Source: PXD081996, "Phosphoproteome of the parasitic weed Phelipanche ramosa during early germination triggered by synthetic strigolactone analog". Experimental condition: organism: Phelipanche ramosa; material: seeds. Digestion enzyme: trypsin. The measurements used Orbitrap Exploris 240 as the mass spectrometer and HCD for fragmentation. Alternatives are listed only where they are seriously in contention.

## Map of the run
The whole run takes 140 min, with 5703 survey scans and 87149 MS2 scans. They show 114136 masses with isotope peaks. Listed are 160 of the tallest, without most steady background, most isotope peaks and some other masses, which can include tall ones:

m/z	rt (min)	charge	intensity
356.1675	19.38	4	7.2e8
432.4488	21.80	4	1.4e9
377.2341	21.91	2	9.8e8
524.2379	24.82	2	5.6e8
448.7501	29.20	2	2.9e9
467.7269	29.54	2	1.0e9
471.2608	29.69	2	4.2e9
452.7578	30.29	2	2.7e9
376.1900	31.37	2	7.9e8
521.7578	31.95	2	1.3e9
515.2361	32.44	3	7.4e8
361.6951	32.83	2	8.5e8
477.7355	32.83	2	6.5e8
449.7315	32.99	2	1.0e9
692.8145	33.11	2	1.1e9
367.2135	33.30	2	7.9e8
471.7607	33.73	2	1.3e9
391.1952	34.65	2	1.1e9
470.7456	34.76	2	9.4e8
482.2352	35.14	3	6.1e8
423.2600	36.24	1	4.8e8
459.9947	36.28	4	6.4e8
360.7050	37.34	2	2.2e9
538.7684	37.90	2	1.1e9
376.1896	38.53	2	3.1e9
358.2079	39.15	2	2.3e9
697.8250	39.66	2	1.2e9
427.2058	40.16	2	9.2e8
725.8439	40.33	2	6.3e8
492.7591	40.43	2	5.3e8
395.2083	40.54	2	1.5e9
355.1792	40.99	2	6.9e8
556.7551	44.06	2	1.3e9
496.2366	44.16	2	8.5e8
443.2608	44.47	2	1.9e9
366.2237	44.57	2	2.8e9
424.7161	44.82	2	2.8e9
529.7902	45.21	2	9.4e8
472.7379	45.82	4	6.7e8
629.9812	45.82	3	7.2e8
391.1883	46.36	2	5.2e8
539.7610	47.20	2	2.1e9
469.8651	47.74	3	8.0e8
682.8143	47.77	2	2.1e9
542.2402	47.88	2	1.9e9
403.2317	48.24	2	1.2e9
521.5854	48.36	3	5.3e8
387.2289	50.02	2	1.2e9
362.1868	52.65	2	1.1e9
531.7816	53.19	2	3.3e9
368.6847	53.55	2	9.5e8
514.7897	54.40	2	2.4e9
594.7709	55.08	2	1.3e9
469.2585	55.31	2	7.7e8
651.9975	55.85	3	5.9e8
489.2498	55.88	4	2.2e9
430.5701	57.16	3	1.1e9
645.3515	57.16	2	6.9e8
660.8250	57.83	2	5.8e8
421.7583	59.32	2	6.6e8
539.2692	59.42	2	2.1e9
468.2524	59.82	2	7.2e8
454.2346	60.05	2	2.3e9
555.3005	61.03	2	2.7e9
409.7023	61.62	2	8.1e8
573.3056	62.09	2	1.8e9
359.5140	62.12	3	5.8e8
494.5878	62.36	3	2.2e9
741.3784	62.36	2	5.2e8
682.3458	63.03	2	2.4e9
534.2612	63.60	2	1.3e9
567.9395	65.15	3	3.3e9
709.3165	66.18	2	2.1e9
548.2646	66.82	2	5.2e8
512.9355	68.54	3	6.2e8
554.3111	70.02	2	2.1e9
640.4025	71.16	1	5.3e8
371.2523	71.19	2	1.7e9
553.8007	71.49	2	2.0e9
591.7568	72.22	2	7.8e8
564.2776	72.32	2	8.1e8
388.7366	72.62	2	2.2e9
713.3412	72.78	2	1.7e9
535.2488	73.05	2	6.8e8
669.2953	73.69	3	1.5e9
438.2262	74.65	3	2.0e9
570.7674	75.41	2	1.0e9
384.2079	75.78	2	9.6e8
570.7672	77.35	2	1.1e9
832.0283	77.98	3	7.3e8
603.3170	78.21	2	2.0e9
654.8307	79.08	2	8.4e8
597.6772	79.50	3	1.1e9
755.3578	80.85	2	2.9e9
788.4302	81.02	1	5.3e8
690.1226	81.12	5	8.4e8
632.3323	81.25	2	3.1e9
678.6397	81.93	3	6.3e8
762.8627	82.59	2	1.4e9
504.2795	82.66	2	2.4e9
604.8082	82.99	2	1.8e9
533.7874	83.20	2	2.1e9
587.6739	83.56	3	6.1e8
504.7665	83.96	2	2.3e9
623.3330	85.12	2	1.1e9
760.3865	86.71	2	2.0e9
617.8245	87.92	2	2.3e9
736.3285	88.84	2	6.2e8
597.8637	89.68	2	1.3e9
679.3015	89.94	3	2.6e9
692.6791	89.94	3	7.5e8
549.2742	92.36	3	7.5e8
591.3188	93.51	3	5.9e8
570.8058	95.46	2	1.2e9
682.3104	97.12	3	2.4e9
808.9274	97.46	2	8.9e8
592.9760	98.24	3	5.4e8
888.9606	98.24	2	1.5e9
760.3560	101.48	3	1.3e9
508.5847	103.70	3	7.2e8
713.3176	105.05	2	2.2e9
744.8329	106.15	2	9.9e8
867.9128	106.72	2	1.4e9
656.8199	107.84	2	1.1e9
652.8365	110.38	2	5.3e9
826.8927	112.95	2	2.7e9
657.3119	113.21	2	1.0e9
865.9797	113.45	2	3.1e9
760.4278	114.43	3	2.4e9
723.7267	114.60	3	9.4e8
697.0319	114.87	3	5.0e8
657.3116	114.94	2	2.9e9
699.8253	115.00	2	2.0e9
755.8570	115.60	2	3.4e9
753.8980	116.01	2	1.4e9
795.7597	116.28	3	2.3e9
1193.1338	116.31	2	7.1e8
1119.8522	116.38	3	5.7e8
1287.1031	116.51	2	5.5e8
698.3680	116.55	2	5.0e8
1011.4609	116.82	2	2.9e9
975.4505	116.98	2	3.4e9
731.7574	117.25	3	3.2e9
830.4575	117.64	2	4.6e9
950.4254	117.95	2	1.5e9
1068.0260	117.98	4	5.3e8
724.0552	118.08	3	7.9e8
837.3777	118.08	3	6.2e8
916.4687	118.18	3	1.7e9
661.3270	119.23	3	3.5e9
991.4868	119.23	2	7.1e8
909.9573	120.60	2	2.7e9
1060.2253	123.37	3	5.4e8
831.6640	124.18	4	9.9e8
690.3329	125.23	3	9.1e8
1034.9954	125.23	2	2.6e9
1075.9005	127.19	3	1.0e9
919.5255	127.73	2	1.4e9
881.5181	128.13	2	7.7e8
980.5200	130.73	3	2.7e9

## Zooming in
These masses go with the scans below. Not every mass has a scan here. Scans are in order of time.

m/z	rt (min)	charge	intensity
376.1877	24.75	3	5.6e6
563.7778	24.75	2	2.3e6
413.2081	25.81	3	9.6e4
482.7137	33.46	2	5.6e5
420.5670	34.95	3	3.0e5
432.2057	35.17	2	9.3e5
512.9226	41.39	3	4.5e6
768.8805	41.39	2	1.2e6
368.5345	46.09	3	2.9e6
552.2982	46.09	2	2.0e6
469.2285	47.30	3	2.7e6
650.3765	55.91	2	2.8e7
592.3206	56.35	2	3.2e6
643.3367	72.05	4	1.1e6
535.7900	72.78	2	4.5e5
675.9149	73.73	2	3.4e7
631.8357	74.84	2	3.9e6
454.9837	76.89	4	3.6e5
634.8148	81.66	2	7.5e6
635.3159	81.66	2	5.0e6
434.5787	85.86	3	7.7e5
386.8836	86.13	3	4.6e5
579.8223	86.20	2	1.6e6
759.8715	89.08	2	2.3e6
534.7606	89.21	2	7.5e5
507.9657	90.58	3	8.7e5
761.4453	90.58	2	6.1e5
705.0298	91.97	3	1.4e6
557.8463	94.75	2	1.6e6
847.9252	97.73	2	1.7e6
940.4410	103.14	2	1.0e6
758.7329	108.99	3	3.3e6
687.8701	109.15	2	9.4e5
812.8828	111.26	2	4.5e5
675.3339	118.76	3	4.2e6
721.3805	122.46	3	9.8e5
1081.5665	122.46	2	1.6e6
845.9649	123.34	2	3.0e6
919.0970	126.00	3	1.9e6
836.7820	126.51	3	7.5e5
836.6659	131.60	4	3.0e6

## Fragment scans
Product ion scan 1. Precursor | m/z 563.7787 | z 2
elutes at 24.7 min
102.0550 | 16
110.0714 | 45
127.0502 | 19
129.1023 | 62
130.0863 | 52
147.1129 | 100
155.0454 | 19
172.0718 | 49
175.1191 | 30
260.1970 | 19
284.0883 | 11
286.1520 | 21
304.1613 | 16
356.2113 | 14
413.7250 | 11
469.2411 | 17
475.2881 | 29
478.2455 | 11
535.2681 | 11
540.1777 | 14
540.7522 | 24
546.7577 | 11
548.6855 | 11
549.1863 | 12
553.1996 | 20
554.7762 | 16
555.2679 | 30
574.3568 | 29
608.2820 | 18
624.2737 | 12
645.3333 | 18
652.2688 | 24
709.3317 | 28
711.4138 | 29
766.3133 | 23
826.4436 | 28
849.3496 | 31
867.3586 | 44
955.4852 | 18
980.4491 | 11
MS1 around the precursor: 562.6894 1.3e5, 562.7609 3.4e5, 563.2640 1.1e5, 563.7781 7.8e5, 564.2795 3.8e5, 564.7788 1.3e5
Best candidate: GNEDHVNTIK
ID confidence: 0.99
Lower-ranked matches: nothing close
Assignments: 102.06 E immonium; 110.07 H immonium; 129.10 y1-18; 130.09 y1-17; 147.11 y1; 155.05 b2-17; 172.07 b2; 260.20 y2; 284.09 b3-17; 356.21 y6^2+; 413.73 y7^2+; 469.24 y8-18^2+; 475.29 y4; 478.25 y8^2+; 535.27 y9^2+; 553.20 b5; 554.78 prec-18^2+; 555.27 prec-17^2+; 574.36 y5; 624.27 a6; 652.27 b6; 711.41 y6; 766.31 b7; 826.44 y7; 849.35 b8-18; 867.36 b8; 955.49 y8; 980.45 b9

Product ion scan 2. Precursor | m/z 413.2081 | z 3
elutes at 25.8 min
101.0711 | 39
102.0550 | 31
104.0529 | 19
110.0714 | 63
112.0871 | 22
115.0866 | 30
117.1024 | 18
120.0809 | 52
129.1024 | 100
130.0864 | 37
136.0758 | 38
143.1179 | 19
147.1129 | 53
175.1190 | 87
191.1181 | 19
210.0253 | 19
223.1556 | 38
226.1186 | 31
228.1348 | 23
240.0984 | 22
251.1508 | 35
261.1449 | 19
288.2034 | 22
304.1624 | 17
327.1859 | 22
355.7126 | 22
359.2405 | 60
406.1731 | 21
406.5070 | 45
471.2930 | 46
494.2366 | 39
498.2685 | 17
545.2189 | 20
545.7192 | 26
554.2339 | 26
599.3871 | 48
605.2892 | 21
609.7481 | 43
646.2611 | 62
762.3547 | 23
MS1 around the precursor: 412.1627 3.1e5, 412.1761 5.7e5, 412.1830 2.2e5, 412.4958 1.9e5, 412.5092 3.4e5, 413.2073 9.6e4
Best candidate: HLPQYEHGTR
ID confidence: 0.40
Lower-ranked matches: something else (0.60)
Assignments: 101.07 Q immonium; 102.06 E immonium; 110.07 H immonium; 112.09 R-17 immonium; 136.08 Y immonium; 175.12 y1; 223.16 a2; 251.15 b2; 494.24 y8^2+; 762.35 y6

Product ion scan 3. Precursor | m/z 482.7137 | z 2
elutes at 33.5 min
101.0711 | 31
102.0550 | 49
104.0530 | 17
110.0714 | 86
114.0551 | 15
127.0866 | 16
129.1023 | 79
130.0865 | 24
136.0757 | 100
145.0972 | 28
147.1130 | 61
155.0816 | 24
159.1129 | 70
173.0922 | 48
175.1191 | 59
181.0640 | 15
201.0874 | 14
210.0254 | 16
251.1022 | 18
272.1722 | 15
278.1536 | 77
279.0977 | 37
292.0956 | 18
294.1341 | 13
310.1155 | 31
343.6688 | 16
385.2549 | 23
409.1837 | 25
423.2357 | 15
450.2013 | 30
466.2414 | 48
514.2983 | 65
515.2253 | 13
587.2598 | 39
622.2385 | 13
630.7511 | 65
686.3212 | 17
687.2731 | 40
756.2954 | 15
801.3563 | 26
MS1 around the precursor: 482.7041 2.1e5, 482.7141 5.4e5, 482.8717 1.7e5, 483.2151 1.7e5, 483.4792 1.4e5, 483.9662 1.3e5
Best candidate: YDVHGDMK
ID confidence: 0.99
Lower-ranked matches: nothing close
Assignments: 104.05 M immonium; 110.07 H immonium; 129.10 y1-18; 130.09 y1-17; 136.08 Y immonium; 147.11 y1; 251.10 a2; 278.15 y2; 279.10 b2; 294.13 y5^2+; 310.12 int(HGD); 343.67 y6^2+; 409.18 int(DVHG); 450.20 y4; 515.23 b4; 587.26 y5; 687.27 b6; 801.36 y7

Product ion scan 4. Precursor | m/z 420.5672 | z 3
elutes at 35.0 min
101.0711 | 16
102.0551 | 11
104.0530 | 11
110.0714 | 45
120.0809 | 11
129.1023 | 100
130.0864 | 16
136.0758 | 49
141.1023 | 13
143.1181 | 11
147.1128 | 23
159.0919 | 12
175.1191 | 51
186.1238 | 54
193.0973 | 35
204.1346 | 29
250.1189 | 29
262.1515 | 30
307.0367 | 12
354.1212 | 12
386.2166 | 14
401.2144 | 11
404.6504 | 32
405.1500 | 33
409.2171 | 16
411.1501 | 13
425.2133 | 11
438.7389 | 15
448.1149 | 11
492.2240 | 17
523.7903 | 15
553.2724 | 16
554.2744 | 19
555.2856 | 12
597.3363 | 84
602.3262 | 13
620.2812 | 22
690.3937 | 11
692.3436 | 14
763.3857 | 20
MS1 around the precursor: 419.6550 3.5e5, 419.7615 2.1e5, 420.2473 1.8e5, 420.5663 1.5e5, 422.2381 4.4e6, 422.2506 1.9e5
Best candidate: NVAVIAHVDHGK
ID confidence: 0.99
Lower-ranked matches: nothing close
Assignments: 110.07 H immonium; 129.10 y1-18; 130.09 y1-17; 147.11 y1; 186.12 a2; 204.13 y2; 438.74 y8^2+; 523.79 y10^2+; 555.29 y5; 692.34 y6; 763.39 y7

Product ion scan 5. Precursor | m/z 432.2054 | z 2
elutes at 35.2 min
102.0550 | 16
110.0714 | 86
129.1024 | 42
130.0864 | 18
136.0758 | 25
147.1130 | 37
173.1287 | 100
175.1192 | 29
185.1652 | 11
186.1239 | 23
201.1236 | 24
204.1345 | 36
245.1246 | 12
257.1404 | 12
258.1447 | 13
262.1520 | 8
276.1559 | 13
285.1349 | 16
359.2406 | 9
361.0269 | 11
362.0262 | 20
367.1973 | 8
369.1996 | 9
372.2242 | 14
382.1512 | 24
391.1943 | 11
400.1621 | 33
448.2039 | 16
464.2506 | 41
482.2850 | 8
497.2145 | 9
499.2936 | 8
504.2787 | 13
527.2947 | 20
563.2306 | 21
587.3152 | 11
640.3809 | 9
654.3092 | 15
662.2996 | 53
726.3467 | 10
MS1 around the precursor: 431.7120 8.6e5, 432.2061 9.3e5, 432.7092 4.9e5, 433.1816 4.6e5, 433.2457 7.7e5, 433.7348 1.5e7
Best candidate: HFDPYGK
ID confidence: 0.99
Lower-ranked matches: nothing close
Assignments: 110.07 H immonium; 129.10 y1-18; 130.09 y1-17; 136.08 Y immonium; 147.11 y1; 186.12 y2-18; 204.13 y2; 257.14 a2; 285.13 b2; 367.20 y3; 382.15 b3-18; 400.16 b3; 464.25 y4; 497.21 b4; 726.35 y6

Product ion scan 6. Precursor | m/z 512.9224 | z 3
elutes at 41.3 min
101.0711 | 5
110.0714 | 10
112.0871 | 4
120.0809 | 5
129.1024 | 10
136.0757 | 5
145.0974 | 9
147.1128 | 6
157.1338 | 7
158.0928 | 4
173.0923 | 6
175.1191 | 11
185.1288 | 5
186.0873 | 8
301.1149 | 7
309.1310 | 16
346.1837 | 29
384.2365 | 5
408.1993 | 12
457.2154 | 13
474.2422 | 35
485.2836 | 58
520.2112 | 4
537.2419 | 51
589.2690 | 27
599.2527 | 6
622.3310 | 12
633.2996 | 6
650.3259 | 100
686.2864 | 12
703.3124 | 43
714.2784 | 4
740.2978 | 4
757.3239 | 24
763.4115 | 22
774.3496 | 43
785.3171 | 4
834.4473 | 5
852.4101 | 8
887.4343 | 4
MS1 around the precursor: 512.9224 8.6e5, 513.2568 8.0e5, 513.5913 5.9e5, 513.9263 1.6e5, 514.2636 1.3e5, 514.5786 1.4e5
Best candidate: NGHVEIIANDQGNR
ID confidence: 0.99
Lower-ranked matches: nothing close
Assignments: 101.07 Q immonium; 110.07 H immonium; 112.09 R-17 immonium; 157.13 int(IA-28); 158.09 y1-17; 175.12 y1; 185.13 int(IA); 186.09 int(AN); 301.11 int(AND); 309.13 b3; 346.18 y3; 408.20 b4; 457.22 y4-17; 474.24 y4; 520.21 b5-17; 537.24 b5; 589.27 y5; 622.33 a6; 633.30 b6-17; 650.33 b6; 686.29 y6-17; 703.31 y6; 757.32 y7-17; 763.41 b7; 774.35 y7; 834.45 b8; 887.43 y8

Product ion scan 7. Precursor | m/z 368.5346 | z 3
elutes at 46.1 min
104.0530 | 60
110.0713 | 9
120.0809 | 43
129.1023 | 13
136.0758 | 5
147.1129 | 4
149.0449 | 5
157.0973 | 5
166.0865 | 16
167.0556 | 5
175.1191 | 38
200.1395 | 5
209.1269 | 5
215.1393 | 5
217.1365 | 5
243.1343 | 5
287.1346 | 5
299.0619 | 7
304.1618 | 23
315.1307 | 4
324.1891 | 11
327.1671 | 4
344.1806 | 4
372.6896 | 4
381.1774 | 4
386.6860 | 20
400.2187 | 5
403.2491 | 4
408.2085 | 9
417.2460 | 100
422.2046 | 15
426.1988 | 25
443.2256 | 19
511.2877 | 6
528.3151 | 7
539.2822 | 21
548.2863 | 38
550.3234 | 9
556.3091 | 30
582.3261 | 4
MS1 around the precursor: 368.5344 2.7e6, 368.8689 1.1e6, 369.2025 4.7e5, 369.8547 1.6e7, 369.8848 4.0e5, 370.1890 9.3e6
Best candidate: KAENLMLER
ID confidence: 0.99
Lower-ranked matches: nothing close
Assignments: 104.05 M immonium; 175.12 y1; 200.14 b2; 209.13 y3^2+; 215.14 int(LE-28); 243.13 int(LE); 287.13 y2-17; 304.16 y2; 315.13 int(AEN); 344.18 b6^2+; 400.22 y3-17; 417.25 y3; 426.20 b4-17; 443.23 b4; 528.32 a5; 539.28 b5-17; 548.29 y4; 556.31 b5

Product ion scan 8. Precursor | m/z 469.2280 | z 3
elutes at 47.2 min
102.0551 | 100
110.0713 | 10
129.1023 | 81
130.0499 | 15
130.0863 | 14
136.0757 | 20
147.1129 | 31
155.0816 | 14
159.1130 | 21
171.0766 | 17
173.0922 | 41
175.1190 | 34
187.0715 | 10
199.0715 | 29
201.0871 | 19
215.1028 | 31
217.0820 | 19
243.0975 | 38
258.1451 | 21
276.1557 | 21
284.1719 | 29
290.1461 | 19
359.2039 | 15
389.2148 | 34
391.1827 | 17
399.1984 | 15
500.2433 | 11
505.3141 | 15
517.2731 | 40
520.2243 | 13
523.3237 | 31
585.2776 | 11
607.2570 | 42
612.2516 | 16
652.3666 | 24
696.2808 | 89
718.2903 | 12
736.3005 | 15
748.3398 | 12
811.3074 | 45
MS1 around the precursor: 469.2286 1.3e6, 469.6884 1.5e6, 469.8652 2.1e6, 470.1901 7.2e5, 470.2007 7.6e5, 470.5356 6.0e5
Best candidate: no peptide assigned

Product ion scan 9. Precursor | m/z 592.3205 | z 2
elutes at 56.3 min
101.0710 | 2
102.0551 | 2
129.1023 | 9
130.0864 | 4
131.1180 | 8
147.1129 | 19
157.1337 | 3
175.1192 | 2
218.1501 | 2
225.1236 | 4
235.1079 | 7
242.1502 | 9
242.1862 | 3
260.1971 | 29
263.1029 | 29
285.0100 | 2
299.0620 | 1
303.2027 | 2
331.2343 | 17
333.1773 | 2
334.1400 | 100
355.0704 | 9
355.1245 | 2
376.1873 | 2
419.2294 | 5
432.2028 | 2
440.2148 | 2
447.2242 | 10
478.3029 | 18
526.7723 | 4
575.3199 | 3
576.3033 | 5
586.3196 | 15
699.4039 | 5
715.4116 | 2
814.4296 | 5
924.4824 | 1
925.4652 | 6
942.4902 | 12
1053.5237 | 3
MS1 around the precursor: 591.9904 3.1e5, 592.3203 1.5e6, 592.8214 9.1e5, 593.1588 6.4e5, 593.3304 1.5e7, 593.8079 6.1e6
Best candidate: LQQDIPGEGVK
ID confidence: 0.99
Lower-ranked matches: nothing close
Assignments: 101.07 Q immonium; 102.06 E immonium; 129.10 y1-18; 130.09 y1-17; 147.11 y1; 225.12 b2-17; 242.15 b2; 303.20 y3; 440.21 int(PGEGV); 526.77 y10-18^2+; 586.32 y6; 699.40 y7; 814.43 y8; 924.48 y9-18; 925.47 y9-17; 942.49 y9; 1053.52 y10-17

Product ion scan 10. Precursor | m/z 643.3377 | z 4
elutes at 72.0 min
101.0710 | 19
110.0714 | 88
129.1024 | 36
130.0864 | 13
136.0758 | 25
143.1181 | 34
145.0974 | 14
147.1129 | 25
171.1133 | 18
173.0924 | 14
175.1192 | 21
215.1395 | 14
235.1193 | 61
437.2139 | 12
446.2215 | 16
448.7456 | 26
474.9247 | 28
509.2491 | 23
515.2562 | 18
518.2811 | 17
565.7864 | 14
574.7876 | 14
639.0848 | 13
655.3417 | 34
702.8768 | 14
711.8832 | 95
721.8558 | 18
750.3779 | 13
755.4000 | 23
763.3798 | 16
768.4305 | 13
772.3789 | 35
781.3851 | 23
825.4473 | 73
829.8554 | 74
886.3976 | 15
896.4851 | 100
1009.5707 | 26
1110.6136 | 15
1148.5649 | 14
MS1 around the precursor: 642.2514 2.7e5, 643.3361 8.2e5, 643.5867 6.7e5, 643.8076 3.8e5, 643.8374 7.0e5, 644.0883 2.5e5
Best candidate: HPGQLKDDVASPGGTTIAGIHELEK
ID confidence: 0.99
Lower-ranked matches: nothing close
Assignments: 101.07 Q immonium; 110.07 H immonium; 129.10 y1-18; 130.09 y1-17; 143.12 int(VA-28); 147.11 y1; 171.11 int(VA); 215.14 int(TI); 235.12 b2; 437.21 b8-18^2+; 446.22 b8^2+; 448.75 y8^2+; 474.92 y14^3+; 518.28 y4; 565.79 b11-18^2+; 574.79 b11^2+; 639.08 prec-17^4+; 655.34 y5; 702.88 y14-18^2+; 711.88 y14^2+; 721.86 b15-18^2+; 755.40 y15^2+; 768.43 y6; 772.38 b16-18^2+; 781.39 b16^2+; 825.45 y7; 896.49 y8; 1009.57 y9; 1110.61 y10; 1148.56 b11

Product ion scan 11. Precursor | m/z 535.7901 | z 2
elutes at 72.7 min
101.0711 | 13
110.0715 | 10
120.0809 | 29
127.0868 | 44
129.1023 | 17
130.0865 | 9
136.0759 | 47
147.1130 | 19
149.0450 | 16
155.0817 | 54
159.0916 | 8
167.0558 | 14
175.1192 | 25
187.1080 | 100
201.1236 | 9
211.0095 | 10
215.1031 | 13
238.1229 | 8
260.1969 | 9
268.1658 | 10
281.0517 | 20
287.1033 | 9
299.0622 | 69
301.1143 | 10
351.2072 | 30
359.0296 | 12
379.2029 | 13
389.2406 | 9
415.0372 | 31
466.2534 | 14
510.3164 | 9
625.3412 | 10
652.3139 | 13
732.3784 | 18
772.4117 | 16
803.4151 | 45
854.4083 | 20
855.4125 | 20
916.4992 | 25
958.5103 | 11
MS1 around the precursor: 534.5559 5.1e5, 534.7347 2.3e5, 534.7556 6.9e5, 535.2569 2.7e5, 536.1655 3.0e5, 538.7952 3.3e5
Best candidate: GPLADEVLEK
ID confidence: 0.98
Lower-ranked matches: nothing close
Assignments: 127.09 a2; 129.10 y1-18; 130.09 y1-17; 147.11 y1; 155.08 b2; 268.17 b3; 389.24 y3; 732.38 y6; 803.42 y7; 916.50 y8

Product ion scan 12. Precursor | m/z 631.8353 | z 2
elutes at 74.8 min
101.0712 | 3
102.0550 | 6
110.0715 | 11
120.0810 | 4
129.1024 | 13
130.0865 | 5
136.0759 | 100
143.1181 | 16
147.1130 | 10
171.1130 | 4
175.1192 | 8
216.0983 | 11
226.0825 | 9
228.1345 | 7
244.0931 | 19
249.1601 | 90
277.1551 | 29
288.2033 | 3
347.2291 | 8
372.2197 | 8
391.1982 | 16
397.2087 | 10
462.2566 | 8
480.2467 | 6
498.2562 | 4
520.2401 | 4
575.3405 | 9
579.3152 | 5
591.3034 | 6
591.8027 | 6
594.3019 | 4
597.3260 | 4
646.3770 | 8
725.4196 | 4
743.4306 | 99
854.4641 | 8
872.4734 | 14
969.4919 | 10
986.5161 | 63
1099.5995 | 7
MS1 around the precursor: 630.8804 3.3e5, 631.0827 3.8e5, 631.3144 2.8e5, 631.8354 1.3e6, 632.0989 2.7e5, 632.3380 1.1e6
Best candidate: YLNEPAIDTVK
ID confidence: 0.99
Lower-ranked matches: nothing close
Assignments: 102.06 E immonium; 129.10 y1-18; 130.09 y1-17; 136.08 Y immonium; 147.11 y1; 216.10 int(NE-28); 226.08 int(NE-18); 228.13 int(LN); 244.09 int(NE); 249.16 a2; 277.16 b2; 347.23 y3; 372.22 y7^2+; 391.20 b3; 397.21 int(PAID); 462.26 y4; 498.26 int(PAIDT); 520.24 b4; 575.34 y5; 597.33 int(PAIDTV); 646.38 y6; 725.42 y7-18; 743.43 y7; 854.46 y8-18; 872.47 y8; 969.49 y9-17; 986.52 y9; 1099.60 y10

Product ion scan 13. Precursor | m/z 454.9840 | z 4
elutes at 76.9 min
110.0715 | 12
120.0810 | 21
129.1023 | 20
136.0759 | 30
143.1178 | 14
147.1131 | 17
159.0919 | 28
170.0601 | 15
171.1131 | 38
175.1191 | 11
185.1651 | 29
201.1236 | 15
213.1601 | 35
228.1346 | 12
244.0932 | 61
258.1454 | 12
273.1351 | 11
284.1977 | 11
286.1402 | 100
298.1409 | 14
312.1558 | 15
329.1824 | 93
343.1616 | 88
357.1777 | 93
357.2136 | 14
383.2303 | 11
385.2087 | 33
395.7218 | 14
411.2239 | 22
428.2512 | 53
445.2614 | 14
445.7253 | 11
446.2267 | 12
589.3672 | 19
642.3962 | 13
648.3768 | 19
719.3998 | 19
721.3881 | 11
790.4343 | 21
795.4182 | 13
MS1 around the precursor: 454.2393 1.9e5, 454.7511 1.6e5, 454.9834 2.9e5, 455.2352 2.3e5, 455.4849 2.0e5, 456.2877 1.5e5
Best candidate: NEADIAINWAGGLHHAK
ID confidence: 0.90
Lower-ranked matches: nothing close
Assignments: 110.07 H immonium; 129.10 y1-18; 147.11 y1; 159.09 W immonium; 201.12 y2-17; 244.09 b2; 395.72 y8^2+; 719.40 y7; 790.43 y8

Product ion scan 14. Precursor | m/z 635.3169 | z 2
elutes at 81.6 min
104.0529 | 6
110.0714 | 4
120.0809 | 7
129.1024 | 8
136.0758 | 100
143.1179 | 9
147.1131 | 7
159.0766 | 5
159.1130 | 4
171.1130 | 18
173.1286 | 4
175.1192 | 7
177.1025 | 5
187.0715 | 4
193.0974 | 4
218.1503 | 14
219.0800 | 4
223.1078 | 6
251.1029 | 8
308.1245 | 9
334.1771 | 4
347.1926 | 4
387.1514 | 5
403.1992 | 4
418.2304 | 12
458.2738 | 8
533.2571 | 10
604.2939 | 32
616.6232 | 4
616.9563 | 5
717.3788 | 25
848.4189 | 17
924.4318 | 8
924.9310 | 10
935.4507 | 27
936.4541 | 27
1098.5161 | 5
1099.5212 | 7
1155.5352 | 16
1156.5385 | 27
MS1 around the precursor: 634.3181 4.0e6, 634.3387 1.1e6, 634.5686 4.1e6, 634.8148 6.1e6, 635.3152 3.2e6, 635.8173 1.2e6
Best candidate: IGYSMIADAEAK at M+1
ID confidence: 0.99
Lower-ranked matches: nothing close
Assignments: 104.05 M immonium; 129.10 y1-18; 136.08 Y immonium; 143.12 a2; 147.11 y1; 159.08 int(AD-28); 171.11 b2; 187.07 int(AD); 218.15 y2; 219.08 int(SM); 223.11 int(YS-28); 251.10 int(YS); 308.12 int(GYS); 334.18 b3; 347.19 y3; 387.15 int(ADAE); 403.20 b4-18; 418.23 y4; 533.26 y5; 604.29 y6; 717.38 y7; 848.42 y8; 935.45 y9; 936.45 y9 iso1; 1098.52 y10; 1099.52 y10 iso1; 1155.54 y11; 1156.54 y11 iso1

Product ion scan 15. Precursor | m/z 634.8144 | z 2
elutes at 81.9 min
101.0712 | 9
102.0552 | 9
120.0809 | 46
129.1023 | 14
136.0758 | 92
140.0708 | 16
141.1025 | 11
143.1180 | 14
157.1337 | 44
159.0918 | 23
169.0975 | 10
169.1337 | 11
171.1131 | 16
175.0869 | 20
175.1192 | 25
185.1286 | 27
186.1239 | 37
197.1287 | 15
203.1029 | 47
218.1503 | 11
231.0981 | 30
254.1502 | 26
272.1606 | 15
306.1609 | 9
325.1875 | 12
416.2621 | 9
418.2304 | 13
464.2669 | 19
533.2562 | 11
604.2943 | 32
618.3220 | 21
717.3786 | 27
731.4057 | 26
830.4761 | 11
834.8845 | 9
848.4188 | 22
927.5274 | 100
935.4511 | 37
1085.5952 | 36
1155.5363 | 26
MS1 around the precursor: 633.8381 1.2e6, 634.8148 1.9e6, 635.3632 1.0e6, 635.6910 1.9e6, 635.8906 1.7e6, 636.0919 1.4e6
Best candidate: IGYSMIADAEAK
ID confidence: 0.99
Lower-ranked matches: nothing close
Assignments: 102.06 E immonium; 129.10 y1-18; 136.08 Y immonium; 143.12 a2; 171.11 b2; 218.15 y2; 418.23 y4; 533.26 y5; 604.29 y6; 717.38 y7; 848.42 y8; 935.45 y9; 1155.54 y11

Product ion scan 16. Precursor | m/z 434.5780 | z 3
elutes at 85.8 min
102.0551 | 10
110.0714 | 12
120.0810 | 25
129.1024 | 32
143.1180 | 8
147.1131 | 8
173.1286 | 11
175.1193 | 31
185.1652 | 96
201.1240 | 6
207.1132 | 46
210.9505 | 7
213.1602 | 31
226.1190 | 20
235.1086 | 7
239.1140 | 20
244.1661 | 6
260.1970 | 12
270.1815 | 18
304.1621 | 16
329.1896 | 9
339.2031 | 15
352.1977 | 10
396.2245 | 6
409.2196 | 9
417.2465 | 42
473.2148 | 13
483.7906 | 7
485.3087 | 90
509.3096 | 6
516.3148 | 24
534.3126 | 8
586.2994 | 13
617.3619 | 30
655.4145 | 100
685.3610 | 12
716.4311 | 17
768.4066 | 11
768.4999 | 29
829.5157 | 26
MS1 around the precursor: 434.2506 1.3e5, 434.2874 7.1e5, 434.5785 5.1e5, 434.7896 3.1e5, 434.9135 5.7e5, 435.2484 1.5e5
Best candidate: SFTHLVTVLER
ID confidence: 0.99
Lower-ranked matches: nothing close
Assignments: 102.06 E immonium; 110.07 H immonium; 120.08 F immonium; 175.12 y1; 207.11 a2; 235.11 b2; 304.16 y2; 352.20 int(THL); 417.25 y3; 473.21 b4; 483.79 y8^2+; 516.31 y4; 534.31 y9^2+; 586.30 b5; 617.36 y5; 685.36 b6; 716.43 y6; 768.41 b7-18; 829.52 y7

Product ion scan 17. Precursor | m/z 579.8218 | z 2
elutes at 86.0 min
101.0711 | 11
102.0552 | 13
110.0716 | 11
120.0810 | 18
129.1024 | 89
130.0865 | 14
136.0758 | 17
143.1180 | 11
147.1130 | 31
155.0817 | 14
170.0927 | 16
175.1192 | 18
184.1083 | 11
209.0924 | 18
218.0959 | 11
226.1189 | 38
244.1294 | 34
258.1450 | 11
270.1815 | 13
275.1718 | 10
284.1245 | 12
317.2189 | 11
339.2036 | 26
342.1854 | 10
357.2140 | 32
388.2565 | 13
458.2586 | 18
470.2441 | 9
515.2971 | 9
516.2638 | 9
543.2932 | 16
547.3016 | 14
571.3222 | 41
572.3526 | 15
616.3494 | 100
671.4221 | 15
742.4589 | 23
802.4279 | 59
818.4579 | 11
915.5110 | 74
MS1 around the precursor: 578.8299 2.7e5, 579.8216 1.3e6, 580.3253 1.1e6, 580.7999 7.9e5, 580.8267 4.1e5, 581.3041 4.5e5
Best candidate: DKLWPMLQK
ID confidence: 0.99
Lower-ranked matches: nothing close
Assignments: 101.07 Q immonium; 129.10 y1-18; 130.09 y1-17; 147.11 y1; 226.12 b2-18; 244.13 b2; 258.15 y2-17; 275.17 y2; 339.20 b3-18; 342.19 int(PML); 357.21 b3; 388.26 y3; 458.26 y7^2+; 470.24 int(PMLQ); 515.30 a4; 543.29 b4; 616.35 y5; 802.43 y6; 915.51 y7

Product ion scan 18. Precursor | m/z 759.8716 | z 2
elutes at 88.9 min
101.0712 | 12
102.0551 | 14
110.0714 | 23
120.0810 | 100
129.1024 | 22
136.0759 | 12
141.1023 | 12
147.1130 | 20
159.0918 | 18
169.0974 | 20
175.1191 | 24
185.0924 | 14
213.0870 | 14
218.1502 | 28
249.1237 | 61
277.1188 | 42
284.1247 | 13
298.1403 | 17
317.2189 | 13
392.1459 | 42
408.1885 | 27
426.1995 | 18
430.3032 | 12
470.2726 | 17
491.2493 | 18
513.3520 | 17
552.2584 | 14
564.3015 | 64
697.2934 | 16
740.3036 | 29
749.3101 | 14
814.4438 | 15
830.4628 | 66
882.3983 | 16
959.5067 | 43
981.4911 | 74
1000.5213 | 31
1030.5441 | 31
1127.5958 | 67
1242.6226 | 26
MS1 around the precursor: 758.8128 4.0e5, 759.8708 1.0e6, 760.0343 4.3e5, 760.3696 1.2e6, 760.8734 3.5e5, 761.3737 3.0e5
Best candidate: FEDPAEGEDVLVAK
ID confidence: 0.99
Lower-ranked matches: nothing close
Assignments: 102.06 E immonium; 120.08 F immonium; 129.10 y1-18; 141.10 int(PA-28); 147.11 y1; 169.10 int(PA); 185.09 int(DP-28); 213.09 int(DP); 218.15 y2; 249.12 a2; 277.12 b2; 284.12 int(DPA); 298.14 int(PAE); 317.22 y3; 392.15 b3; 430.30 y4; 564.30 y11^2+; 830.46 y8; 959.51 y9; 1030.54 y10; 1127.60 y11; 1242.62 y12

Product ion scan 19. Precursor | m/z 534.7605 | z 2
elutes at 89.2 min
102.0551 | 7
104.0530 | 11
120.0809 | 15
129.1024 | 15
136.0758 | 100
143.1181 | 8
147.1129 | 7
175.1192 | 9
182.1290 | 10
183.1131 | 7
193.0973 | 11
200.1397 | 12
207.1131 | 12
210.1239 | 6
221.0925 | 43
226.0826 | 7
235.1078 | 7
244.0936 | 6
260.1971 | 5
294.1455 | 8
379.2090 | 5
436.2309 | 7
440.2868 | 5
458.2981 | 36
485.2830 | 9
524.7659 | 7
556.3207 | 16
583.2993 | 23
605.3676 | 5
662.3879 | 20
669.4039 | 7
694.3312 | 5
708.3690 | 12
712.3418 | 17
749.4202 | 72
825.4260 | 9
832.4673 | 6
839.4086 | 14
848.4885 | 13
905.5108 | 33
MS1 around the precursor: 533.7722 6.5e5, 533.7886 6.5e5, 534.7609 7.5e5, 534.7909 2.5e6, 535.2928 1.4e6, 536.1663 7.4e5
Best candidate: ENLEFNFR
ID confidence: 0.99
Lower-ranked matches: nothing close
Assignments: 102.06 a1; 120.08 F immonium; 175.12 y1; 226.08 b2-18; 244.09 b2; 436.23 y3; 583.30 y4; 694.33 y5-18; 712.34 y5; 825.43 y6

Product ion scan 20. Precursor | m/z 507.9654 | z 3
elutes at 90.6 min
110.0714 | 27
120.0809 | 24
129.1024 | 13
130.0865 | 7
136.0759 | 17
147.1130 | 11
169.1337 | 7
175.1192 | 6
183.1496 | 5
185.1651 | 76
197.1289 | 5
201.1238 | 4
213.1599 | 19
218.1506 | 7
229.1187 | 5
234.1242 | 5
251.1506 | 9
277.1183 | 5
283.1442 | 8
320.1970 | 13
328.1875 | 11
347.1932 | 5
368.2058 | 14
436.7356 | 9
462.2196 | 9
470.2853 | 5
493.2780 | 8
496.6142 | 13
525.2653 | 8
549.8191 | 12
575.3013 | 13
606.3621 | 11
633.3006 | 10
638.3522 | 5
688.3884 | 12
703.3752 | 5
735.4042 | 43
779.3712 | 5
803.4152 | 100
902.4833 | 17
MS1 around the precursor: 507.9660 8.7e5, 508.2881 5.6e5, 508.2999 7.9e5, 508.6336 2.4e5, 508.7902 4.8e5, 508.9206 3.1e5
Best candidate: NPVLLLHPLGGYTK
ID confidence: 0.99
Lower-ranked matches: nothing close
Assignments: 110.07 H immonium; 129.10 y1-18; 130.09 y1-17; 136.08 Y immonium; 147.11 y1; 368.21 y7^2+; 436.74 y8^2+; 493.28 y9^2+; 525.27 y5; 549.82 y10^2+; 606.36 y11^2+; 638.35 y6; 688.39 b13^2+; 735.40 y7

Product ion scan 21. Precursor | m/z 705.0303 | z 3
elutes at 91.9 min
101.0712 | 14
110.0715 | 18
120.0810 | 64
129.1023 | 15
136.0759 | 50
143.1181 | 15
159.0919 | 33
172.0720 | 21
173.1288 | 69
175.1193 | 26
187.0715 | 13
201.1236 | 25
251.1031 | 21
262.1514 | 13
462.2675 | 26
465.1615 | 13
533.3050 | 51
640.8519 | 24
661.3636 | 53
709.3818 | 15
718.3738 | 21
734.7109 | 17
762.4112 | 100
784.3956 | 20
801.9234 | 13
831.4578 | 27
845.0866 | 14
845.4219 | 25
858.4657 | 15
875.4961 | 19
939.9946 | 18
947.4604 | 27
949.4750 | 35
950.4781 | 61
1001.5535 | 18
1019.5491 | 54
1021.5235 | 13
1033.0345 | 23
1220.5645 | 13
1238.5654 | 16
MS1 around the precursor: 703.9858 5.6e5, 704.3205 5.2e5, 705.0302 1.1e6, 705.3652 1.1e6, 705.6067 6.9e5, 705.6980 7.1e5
Best candidate: DKVQQANYFGSLTQASSIR
ID confidence: 0.98
Lower-ranked matches: nothing close
Assignments: 101.07 Q immonium; 120.08 F immonium; 136.08 Y immonium; 173.13 int(SL-28); 175.12 y1; 201.12 int(SL); 462.27 y4; 533.31 y5; 661.36 y6; 762.41 y7; 784.40 b7; 858.47 y8-17; 875.50 y8; 947.46 b8; 1019.55 y10; 1220.56 b11-18

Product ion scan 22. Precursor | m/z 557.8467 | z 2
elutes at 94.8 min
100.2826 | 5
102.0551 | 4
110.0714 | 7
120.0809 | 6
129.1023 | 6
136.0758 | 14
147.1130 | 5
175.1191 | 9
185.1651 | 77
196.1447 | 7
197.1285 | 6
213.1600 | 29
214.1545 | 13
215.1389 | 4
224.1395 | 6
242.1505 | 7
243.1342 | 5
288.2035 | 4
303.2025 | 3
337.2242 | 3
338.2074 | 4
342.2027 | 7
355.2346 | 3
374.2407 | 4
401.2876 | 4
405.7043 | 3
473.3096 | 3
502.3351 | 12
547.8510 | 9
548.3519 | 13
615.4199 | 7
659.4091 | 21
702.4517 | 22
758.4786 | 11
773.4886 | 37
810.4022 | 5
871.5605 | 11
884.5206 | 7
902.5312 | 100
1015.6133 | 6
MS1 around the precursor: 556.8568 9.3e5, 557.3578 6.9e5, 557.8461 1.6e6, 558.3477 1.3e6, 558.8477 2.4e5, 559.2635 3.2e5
Best candidate: VIEASLTLIR
ID confidence: 0.99
Lower-ranked matches: nothing close
Assignments: 102.06 E immonium; 175.12 y1; 185.17 a2; 197.13 int(LT-18); 213.16 b2; 215.14 int(LT); 243.13 int(IE); 288.20 y2; 342.20 b3; 401.29 y3; 502.34 y4; 615.42 y5; 702.45 y6; 773.49 y7; 884.52 y8-18; 902.53 y8; 1015.61 y9

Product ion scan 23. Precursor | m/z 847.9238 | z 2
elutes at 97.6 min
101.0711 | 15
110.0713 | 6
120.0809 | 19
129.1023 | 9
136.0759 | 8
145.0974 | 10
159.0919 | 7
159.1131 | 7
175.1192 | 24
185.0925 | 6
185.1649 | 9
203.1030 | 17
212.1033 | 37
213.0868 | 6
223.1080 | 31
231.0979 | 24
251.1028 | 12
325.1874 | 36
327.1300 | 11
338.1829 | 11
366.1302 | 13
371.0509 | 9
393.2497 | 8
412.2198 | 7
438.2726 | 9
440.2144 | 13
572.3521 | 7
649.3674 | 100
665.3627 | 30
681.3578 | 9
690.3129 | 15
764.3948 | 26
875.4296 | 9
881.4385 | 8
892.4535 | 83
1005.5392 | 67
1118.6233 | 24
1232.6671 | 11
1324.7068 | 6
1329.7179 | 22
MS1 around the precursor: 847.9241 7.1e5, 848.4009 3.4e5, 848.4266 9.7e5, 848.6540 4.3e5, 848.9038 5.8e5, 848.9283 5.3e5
Best candidate: not identified

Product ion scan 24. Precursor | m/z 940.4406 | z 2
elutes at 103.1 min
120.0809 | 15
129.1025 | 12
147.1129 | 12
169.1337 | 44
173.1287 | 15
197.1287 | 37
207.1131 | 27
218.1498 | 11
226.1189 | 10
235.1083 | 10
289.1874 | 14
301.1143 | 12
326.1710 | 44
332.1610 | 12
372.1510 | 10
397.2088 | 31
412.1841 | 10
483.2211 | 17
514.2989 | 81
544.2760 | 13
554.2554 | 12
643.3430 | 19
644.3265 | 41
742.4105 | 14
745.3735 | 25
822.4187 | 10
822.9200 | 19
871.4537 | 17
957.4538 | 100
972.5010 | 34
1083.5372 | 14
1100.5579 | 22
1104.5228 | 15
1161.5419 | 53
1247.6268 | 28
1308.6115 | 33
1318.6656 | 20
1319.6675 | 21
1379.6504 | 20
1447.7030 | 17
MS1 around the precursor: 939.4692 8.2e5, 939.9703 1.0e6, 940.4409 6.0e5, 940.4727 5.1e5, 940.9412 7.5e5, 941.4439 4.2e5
Best candidate: SIDGGAAFGFPDTPEEAAK
ID confidence: 0.99
Lower-ranked matches: nothing close
Assignments: 120.08 F immonium; 129.10 y1-18; 147.11 y1; 173.13 a2; 218.15 y2; 289.19 y3; 301.11 int(DGGA); 412.18 b5-18; 483.22 b6-18; 554.26 b7-18; 644.33 y6; 745.37 y7; 957.45 y9; 1104.52 y10; 1161.54 y11; 1308.61 y12; 1379.65 y13

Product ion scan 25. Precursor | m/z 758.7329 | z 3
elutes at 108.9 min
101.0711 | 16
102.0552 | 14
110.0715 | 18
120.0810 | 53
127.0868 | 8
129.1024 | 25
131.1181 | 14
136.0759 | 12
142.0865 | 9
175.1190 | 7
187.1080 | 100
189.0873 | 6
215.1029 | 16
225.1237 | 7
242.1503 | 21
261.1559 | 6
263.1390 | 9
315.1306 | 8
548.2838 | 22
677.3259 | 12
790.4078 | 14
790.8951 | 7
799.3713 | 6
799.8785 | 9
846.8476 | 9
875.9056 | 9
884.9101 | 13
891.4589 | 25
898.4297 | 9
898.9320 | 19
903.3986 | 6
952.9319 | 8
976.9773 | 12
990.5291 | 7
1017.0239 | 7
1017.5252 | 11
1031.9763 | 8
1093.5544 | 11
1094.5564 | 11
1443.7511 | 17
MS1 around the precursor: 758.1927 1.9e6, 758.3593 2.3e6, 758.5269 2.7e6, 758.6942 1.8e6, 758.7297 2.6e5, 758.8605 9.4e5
Best candidate: LQADQFKPVEQVTLEPFER
ID confidence: 0.90
Lower-ranked matches: nothing close
Assignments: 101.07 Q immonium; 102.06 E immonium; 120.08 F immonium; 175.12 y1; 225.12 b2-17; 242.15 b2; 315.13 int(QAD); 548.28 y4; 677.33 y5; 790.41 y6; 891.46 y7; 990.53 y8; 1017.02 y17^2+; 1017.53 y17^2+ iso1; 1443.75 y12

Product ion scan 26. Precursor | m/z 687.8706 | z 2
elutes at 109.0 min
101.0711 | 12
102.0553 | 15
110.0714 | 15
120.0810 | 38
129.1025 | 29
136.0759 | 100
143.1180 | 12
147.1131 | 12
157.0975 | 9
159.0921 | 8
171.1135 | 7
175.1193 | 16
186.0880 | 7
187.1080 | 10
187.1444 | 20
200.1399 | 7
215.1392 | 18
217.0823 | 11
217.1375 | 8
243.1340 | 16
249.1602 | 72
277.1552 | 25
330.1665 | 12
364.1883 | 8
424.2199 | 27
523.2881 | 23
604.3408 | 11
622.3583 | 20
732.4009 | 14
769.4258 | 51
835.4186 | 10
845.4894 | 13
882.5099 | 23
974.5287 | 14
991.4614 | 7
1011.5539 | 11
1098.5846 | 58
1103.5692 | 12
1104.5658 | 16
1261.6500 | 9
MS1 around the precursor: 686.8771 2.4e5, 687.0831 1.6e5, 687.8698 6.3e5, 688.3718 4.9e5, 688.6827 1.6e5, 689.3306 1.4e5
Best candidate: LYSEIFVVGGYK
ID confidence: 0.99
Lower-ranked matches: nothing close
Assignments: 102.06 E immonium; 120.08 F immonium; 129.10 y1-18; 136.08 Y immonium; 147.11 y1; 157.10 int(VG); 215.14 int(EI-28); 217.08 int(SE); 243.13 int(EI); 249.16 a2; 277.16 b2; 330.17 int(SEI); 364.19 b3; 424.22 y4; 523.29 y5; 622.36 y6; 769.43 y7; 882.51 y8; 1011.55 y9; 1098.58 y10; 1261.65 y11

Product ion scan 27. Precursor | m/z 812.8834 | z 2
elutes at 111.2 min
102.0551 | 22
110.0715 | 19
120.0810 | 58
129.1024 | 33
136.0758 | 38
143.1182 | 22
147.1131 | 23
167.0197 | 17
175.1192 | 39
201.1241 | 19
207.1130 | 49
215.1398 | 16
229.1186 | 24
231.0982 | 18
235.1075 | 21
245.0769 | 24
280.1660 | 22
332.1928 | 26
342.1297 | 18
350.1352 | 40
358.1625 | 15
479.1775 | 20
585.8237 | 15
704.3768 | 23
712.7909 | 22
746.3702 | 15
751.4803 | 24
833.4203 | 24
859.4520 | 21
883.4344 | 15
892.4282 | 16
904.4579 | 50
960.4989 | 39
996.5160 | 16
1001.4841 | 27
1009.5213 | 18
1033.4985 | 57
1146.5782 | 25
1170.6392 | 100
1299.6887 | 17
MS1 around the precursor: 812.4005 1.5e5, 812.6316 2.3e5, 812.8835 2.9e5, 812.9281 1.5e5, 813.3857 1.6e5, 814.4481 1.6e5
Best candidate: SFDELEAEMLQGQK
ID confidence: 0.99
Lower-ranked matches: nothing close
Assignments: 102.06 E immonium; 120.08 F immonium; 129.10 y1-18; 147.11 y1; 207.11 a2; 235.11 b2; 332.19 y3; 350.14 b3; 358.16 int(DEL); 479.18 b4; 704.38 y6; 833.42 y7; 904.46 y8; 1033.50 y9; 1146.58 y10

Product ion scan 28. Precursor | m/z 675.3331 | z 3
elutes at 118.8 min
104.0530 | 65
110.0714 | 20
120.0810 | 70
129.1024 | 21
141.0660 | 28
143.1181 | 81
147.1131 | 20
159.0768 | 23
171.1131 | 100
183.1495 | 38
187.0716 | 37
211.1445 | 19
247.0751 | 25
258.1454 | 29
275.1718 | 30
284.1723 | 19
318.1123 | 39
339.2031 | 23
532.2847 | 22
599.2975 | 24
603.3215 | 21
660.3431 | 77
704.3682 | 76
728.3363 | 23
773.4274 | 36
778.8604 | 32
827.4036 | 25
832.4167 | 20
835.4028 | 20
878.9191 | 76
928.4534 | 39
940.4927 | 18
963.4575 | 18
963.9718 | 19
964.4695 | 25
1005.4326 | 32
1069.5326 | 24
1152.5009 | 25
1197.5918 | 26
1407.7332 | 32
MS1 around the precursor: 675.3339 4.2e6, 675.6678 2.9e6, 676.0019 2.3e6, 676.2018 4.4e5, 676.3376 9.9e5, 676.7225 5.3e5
Best candidate: ADMDALPLQELVEWEHK
ID confidence: 0.99
Lower-ranked matches: nothing close
Assignments: 104.05 M immonium; 110.07 H immonium; 129.10 y1-18; 147.11 y1; 159.08 a2; 187.07 b2; 284.17 y2; 318.11 b3; 339.20 int(PLQ); 599.30 y4; 704.37 y11^2+; 728.34 y5; 827.40 b8; 940.49 y7; 1069.53 y8; 1197.59 b11; 1407.73 y11

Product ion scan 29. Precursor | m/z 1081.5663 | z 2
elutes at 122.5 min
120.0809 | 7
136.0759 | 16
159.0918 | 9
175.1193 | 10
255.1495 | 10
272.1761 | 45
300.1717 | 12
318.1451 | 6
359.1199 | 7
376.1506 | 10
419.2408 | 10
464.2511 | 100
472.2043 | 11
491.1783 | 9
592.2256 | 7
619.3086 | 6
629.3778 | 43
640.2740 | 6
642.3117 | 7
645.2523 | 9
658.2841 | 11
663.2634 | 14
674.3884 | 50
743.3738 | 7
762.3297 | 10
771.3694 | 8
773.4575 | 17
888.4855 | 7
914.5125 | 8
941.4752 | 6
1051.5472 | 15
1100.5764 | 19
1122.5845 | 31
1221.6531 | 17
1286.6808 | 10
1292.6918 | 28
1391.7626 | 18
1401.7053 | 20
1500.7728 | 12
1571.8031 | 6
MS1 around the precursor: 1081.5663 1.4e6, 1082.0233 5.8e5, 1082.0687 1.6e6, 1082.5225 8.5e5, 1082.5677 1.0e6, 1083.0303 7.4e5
Best candidate: WIGGEDIVAVAYDVPIPGYK
ID confidence: 0.99
Lower-ranked matches: nothing close
Assignments: 136.08 Y immonium; 159.09 W immonium; 272.18 a2; 300.17 b2; 318.15 int(PGY); 359.12 int(GGED); 464.25 y4; 640.27 b6-18; 658.28 b6; 674.39 y6; 743.37 a7; 771.37 b7; 773.46 y7; 888.49 y8; 941.48 b9; 1051.55 y9; 1122.58 y10; 1221.65 y11; 1292.69 y12; 1391.76 y13

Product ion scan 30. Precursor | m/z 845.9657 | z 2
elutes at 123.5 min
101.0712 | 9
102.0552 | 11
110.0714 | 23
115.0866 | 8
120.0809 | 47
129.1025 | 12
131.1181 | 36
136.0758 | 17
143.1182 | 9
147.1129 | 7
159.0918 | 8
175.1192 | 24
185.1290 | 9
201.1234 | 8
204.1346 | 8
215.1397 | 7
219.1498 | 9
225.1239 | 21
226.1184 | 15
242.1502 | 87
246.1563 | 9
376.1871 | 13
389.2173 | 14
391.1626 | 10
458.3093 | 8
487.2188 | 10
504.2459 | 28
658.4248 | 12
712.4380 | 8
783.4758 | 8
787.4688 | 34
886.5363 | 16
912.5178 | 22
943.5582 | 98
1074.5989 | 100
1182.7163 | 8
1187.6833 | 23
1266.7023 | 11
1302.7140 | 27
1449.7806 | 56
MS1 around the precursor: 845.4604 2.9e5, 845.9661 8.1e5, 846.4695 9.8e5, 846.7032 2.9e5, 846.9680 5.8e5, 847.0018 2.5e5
Best candidate: LQFDIMGVETVLVAR
ID confidence: 0.99
Lower-ranked matches: nothing close
Assignments: 101.07 Q immonium; 102.06 E immonium; 120.08 F immonium; 175.12 y1; 201.12 int(TV); 225.12 b2-17; 242.15 b2; 246.16 y2; 376.19 int(FDI); 389.22 b3; 391.16 int(QFD); 458.31 y4; 487.22 b4-17; 504.25 b4; 658.42 y6; 787.47 y7; 886.54 y8; 943.56 y9; 1074.60 y10; 1187.68 y11; 1302.71 y12; 1449.78 y13

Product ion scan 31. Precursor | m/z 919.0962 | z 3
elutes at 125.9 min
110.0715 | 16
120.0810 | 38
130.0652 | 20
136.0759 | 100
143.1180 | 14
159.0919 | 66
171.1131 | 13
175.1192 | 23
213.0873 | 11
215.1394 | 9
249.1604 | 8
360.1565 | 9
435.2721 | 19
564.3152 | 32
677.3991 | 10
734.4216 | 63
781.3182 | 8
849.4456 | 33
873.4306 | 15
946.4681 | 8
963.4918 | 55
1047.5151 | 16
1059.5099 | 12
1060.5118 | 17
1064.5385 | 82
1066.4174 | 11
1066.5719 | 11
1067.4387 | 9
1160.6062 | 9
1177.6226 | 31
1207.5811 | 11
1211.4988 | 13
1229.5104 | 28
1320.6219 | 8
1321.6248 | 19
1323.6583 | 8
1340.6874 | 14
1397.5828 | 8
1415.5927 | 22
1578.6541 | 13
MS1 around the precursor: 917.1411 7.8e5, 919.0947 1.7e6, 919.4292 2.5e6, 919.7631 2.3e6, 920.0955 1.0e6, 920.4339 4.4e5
Best candidate: ETFAWMHYYWYLTNDGIEFLR
ID confidence: 0.99
Lower-ranked matches: nothing close
Assignments: 110.07 H immonium; 120.08 F immonium; 136.08 Y immonium; 143.12 int(GI-28); 159.09 W immonium; 171.11 int(GI); 175.12 y1; 213.09 b2-18; 215.14 int(LT); 360.16 b3-18; 435.27 y3; 564.32 y4; 677.40 y5; 734.42 y6; 849.45 y7; 946.47 y8-17; 963.49 y8; 1047.52 y9-17; 1064.54 y9; 1160.61 y10-17; 1177.62 y10; 1211.50 b9-18; 1229.51 b9; 1323.66 y11-17; 1340.69 y11; 1397.58 b10-18; 1415.59 b10; 1578.65 b11

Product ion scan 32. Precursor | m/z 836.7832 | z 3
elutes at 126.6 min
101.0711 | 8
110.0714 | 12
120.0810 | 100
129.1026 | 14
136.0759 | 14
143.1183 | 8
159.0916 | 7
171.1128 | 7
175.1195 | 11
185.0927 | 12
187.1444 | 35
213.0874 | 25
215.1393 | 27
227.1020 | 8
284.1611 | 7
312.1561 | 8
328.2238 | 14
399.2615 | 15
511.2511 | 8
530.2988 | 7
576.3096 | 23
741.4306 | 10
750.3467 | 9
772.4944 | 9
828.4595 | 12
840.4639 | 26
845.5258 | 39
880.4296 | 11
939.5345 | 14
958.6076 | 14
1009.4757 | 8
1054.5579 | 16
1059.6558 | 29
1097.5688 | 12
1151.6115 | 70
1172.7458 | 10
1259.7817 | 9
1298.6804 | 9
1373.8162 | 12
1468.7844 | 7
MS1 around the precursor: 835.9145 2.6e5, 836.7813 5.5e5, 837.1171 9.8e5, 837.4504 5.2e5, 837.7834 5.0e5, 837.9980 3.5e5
Best candidate: unknown

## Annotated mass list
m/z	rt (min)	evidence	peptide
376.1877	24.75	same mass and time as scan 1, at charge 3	GNEDHVNTIK
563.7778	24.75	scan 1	GNEDHVNTIK
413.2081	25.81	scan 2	HLPQYEHGTR (only a guess)
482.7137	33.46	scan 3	YDVHGDMK
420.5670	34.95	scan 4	NVAVIAHVDHGK
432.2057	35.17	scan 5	HFDPYGK
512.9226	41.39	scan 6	NGHVEIIANDQGNR
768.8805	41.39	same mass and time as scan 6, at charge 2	NGHVEIIANDQGNR
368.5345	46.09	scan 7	KAENLMLER
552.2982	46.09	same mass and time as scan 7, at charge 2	KAENLMLER
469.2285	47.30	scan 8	unlabelled
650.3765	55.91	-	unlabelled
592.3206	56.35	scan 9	LQQDIPGEGVK
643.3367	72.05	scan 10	HPGQLKDDVASPGGTTIAGIHELEK
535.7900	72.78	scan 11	GPLADEVLEK
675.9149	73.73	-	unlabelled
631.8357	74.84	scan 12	YLNEPAIDTVK
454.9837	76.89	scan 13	NEADIAINWAGGLHHAK
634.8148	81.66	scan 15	IGYSMIADAEAK
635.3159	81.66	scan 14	IGYSMIADAEAK at M+1
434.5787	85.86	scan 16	SFTHLVTVLER
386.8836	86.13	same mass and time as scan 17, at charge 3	DKLWPMLQK
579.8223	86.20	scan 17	DKLWPMLQK
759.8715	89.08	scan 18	FEDPAEGEDVLVAK
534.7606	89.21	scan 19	ENLEFNFR
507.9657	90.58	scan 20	NPVLLLHPLGGYTK
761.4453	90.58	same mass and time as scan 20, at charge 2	NPVLLLHPLGGYTK
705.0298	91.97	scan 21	DKVQQANYFGSLTQASSIR
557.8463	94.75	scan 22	VIEASLTLIR
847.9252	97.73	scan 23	unlabelled
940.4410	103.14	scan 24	SIDGGAAFGFPDTPEEAAK
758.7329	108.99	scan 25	LQADQFKPVEQVTLEPFER
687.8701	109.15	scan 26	LYSEIFVVGGYK
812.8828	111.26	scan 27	SFDELEAEMLQGQK
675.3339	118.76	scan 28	ADMDALPLQELVEWEHK
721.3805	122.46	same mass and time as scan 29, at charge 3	WIGGEDIVAVAYDVPIPGYK
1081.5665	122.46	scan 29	WIGGEDIVAVAYDVPIPGYK
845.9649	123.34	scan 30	LQFDIMGVETVLVAR
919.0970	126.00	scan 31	ETFAWMHYYWYLTNDGIEFLR
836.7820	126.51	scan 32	unlabelled
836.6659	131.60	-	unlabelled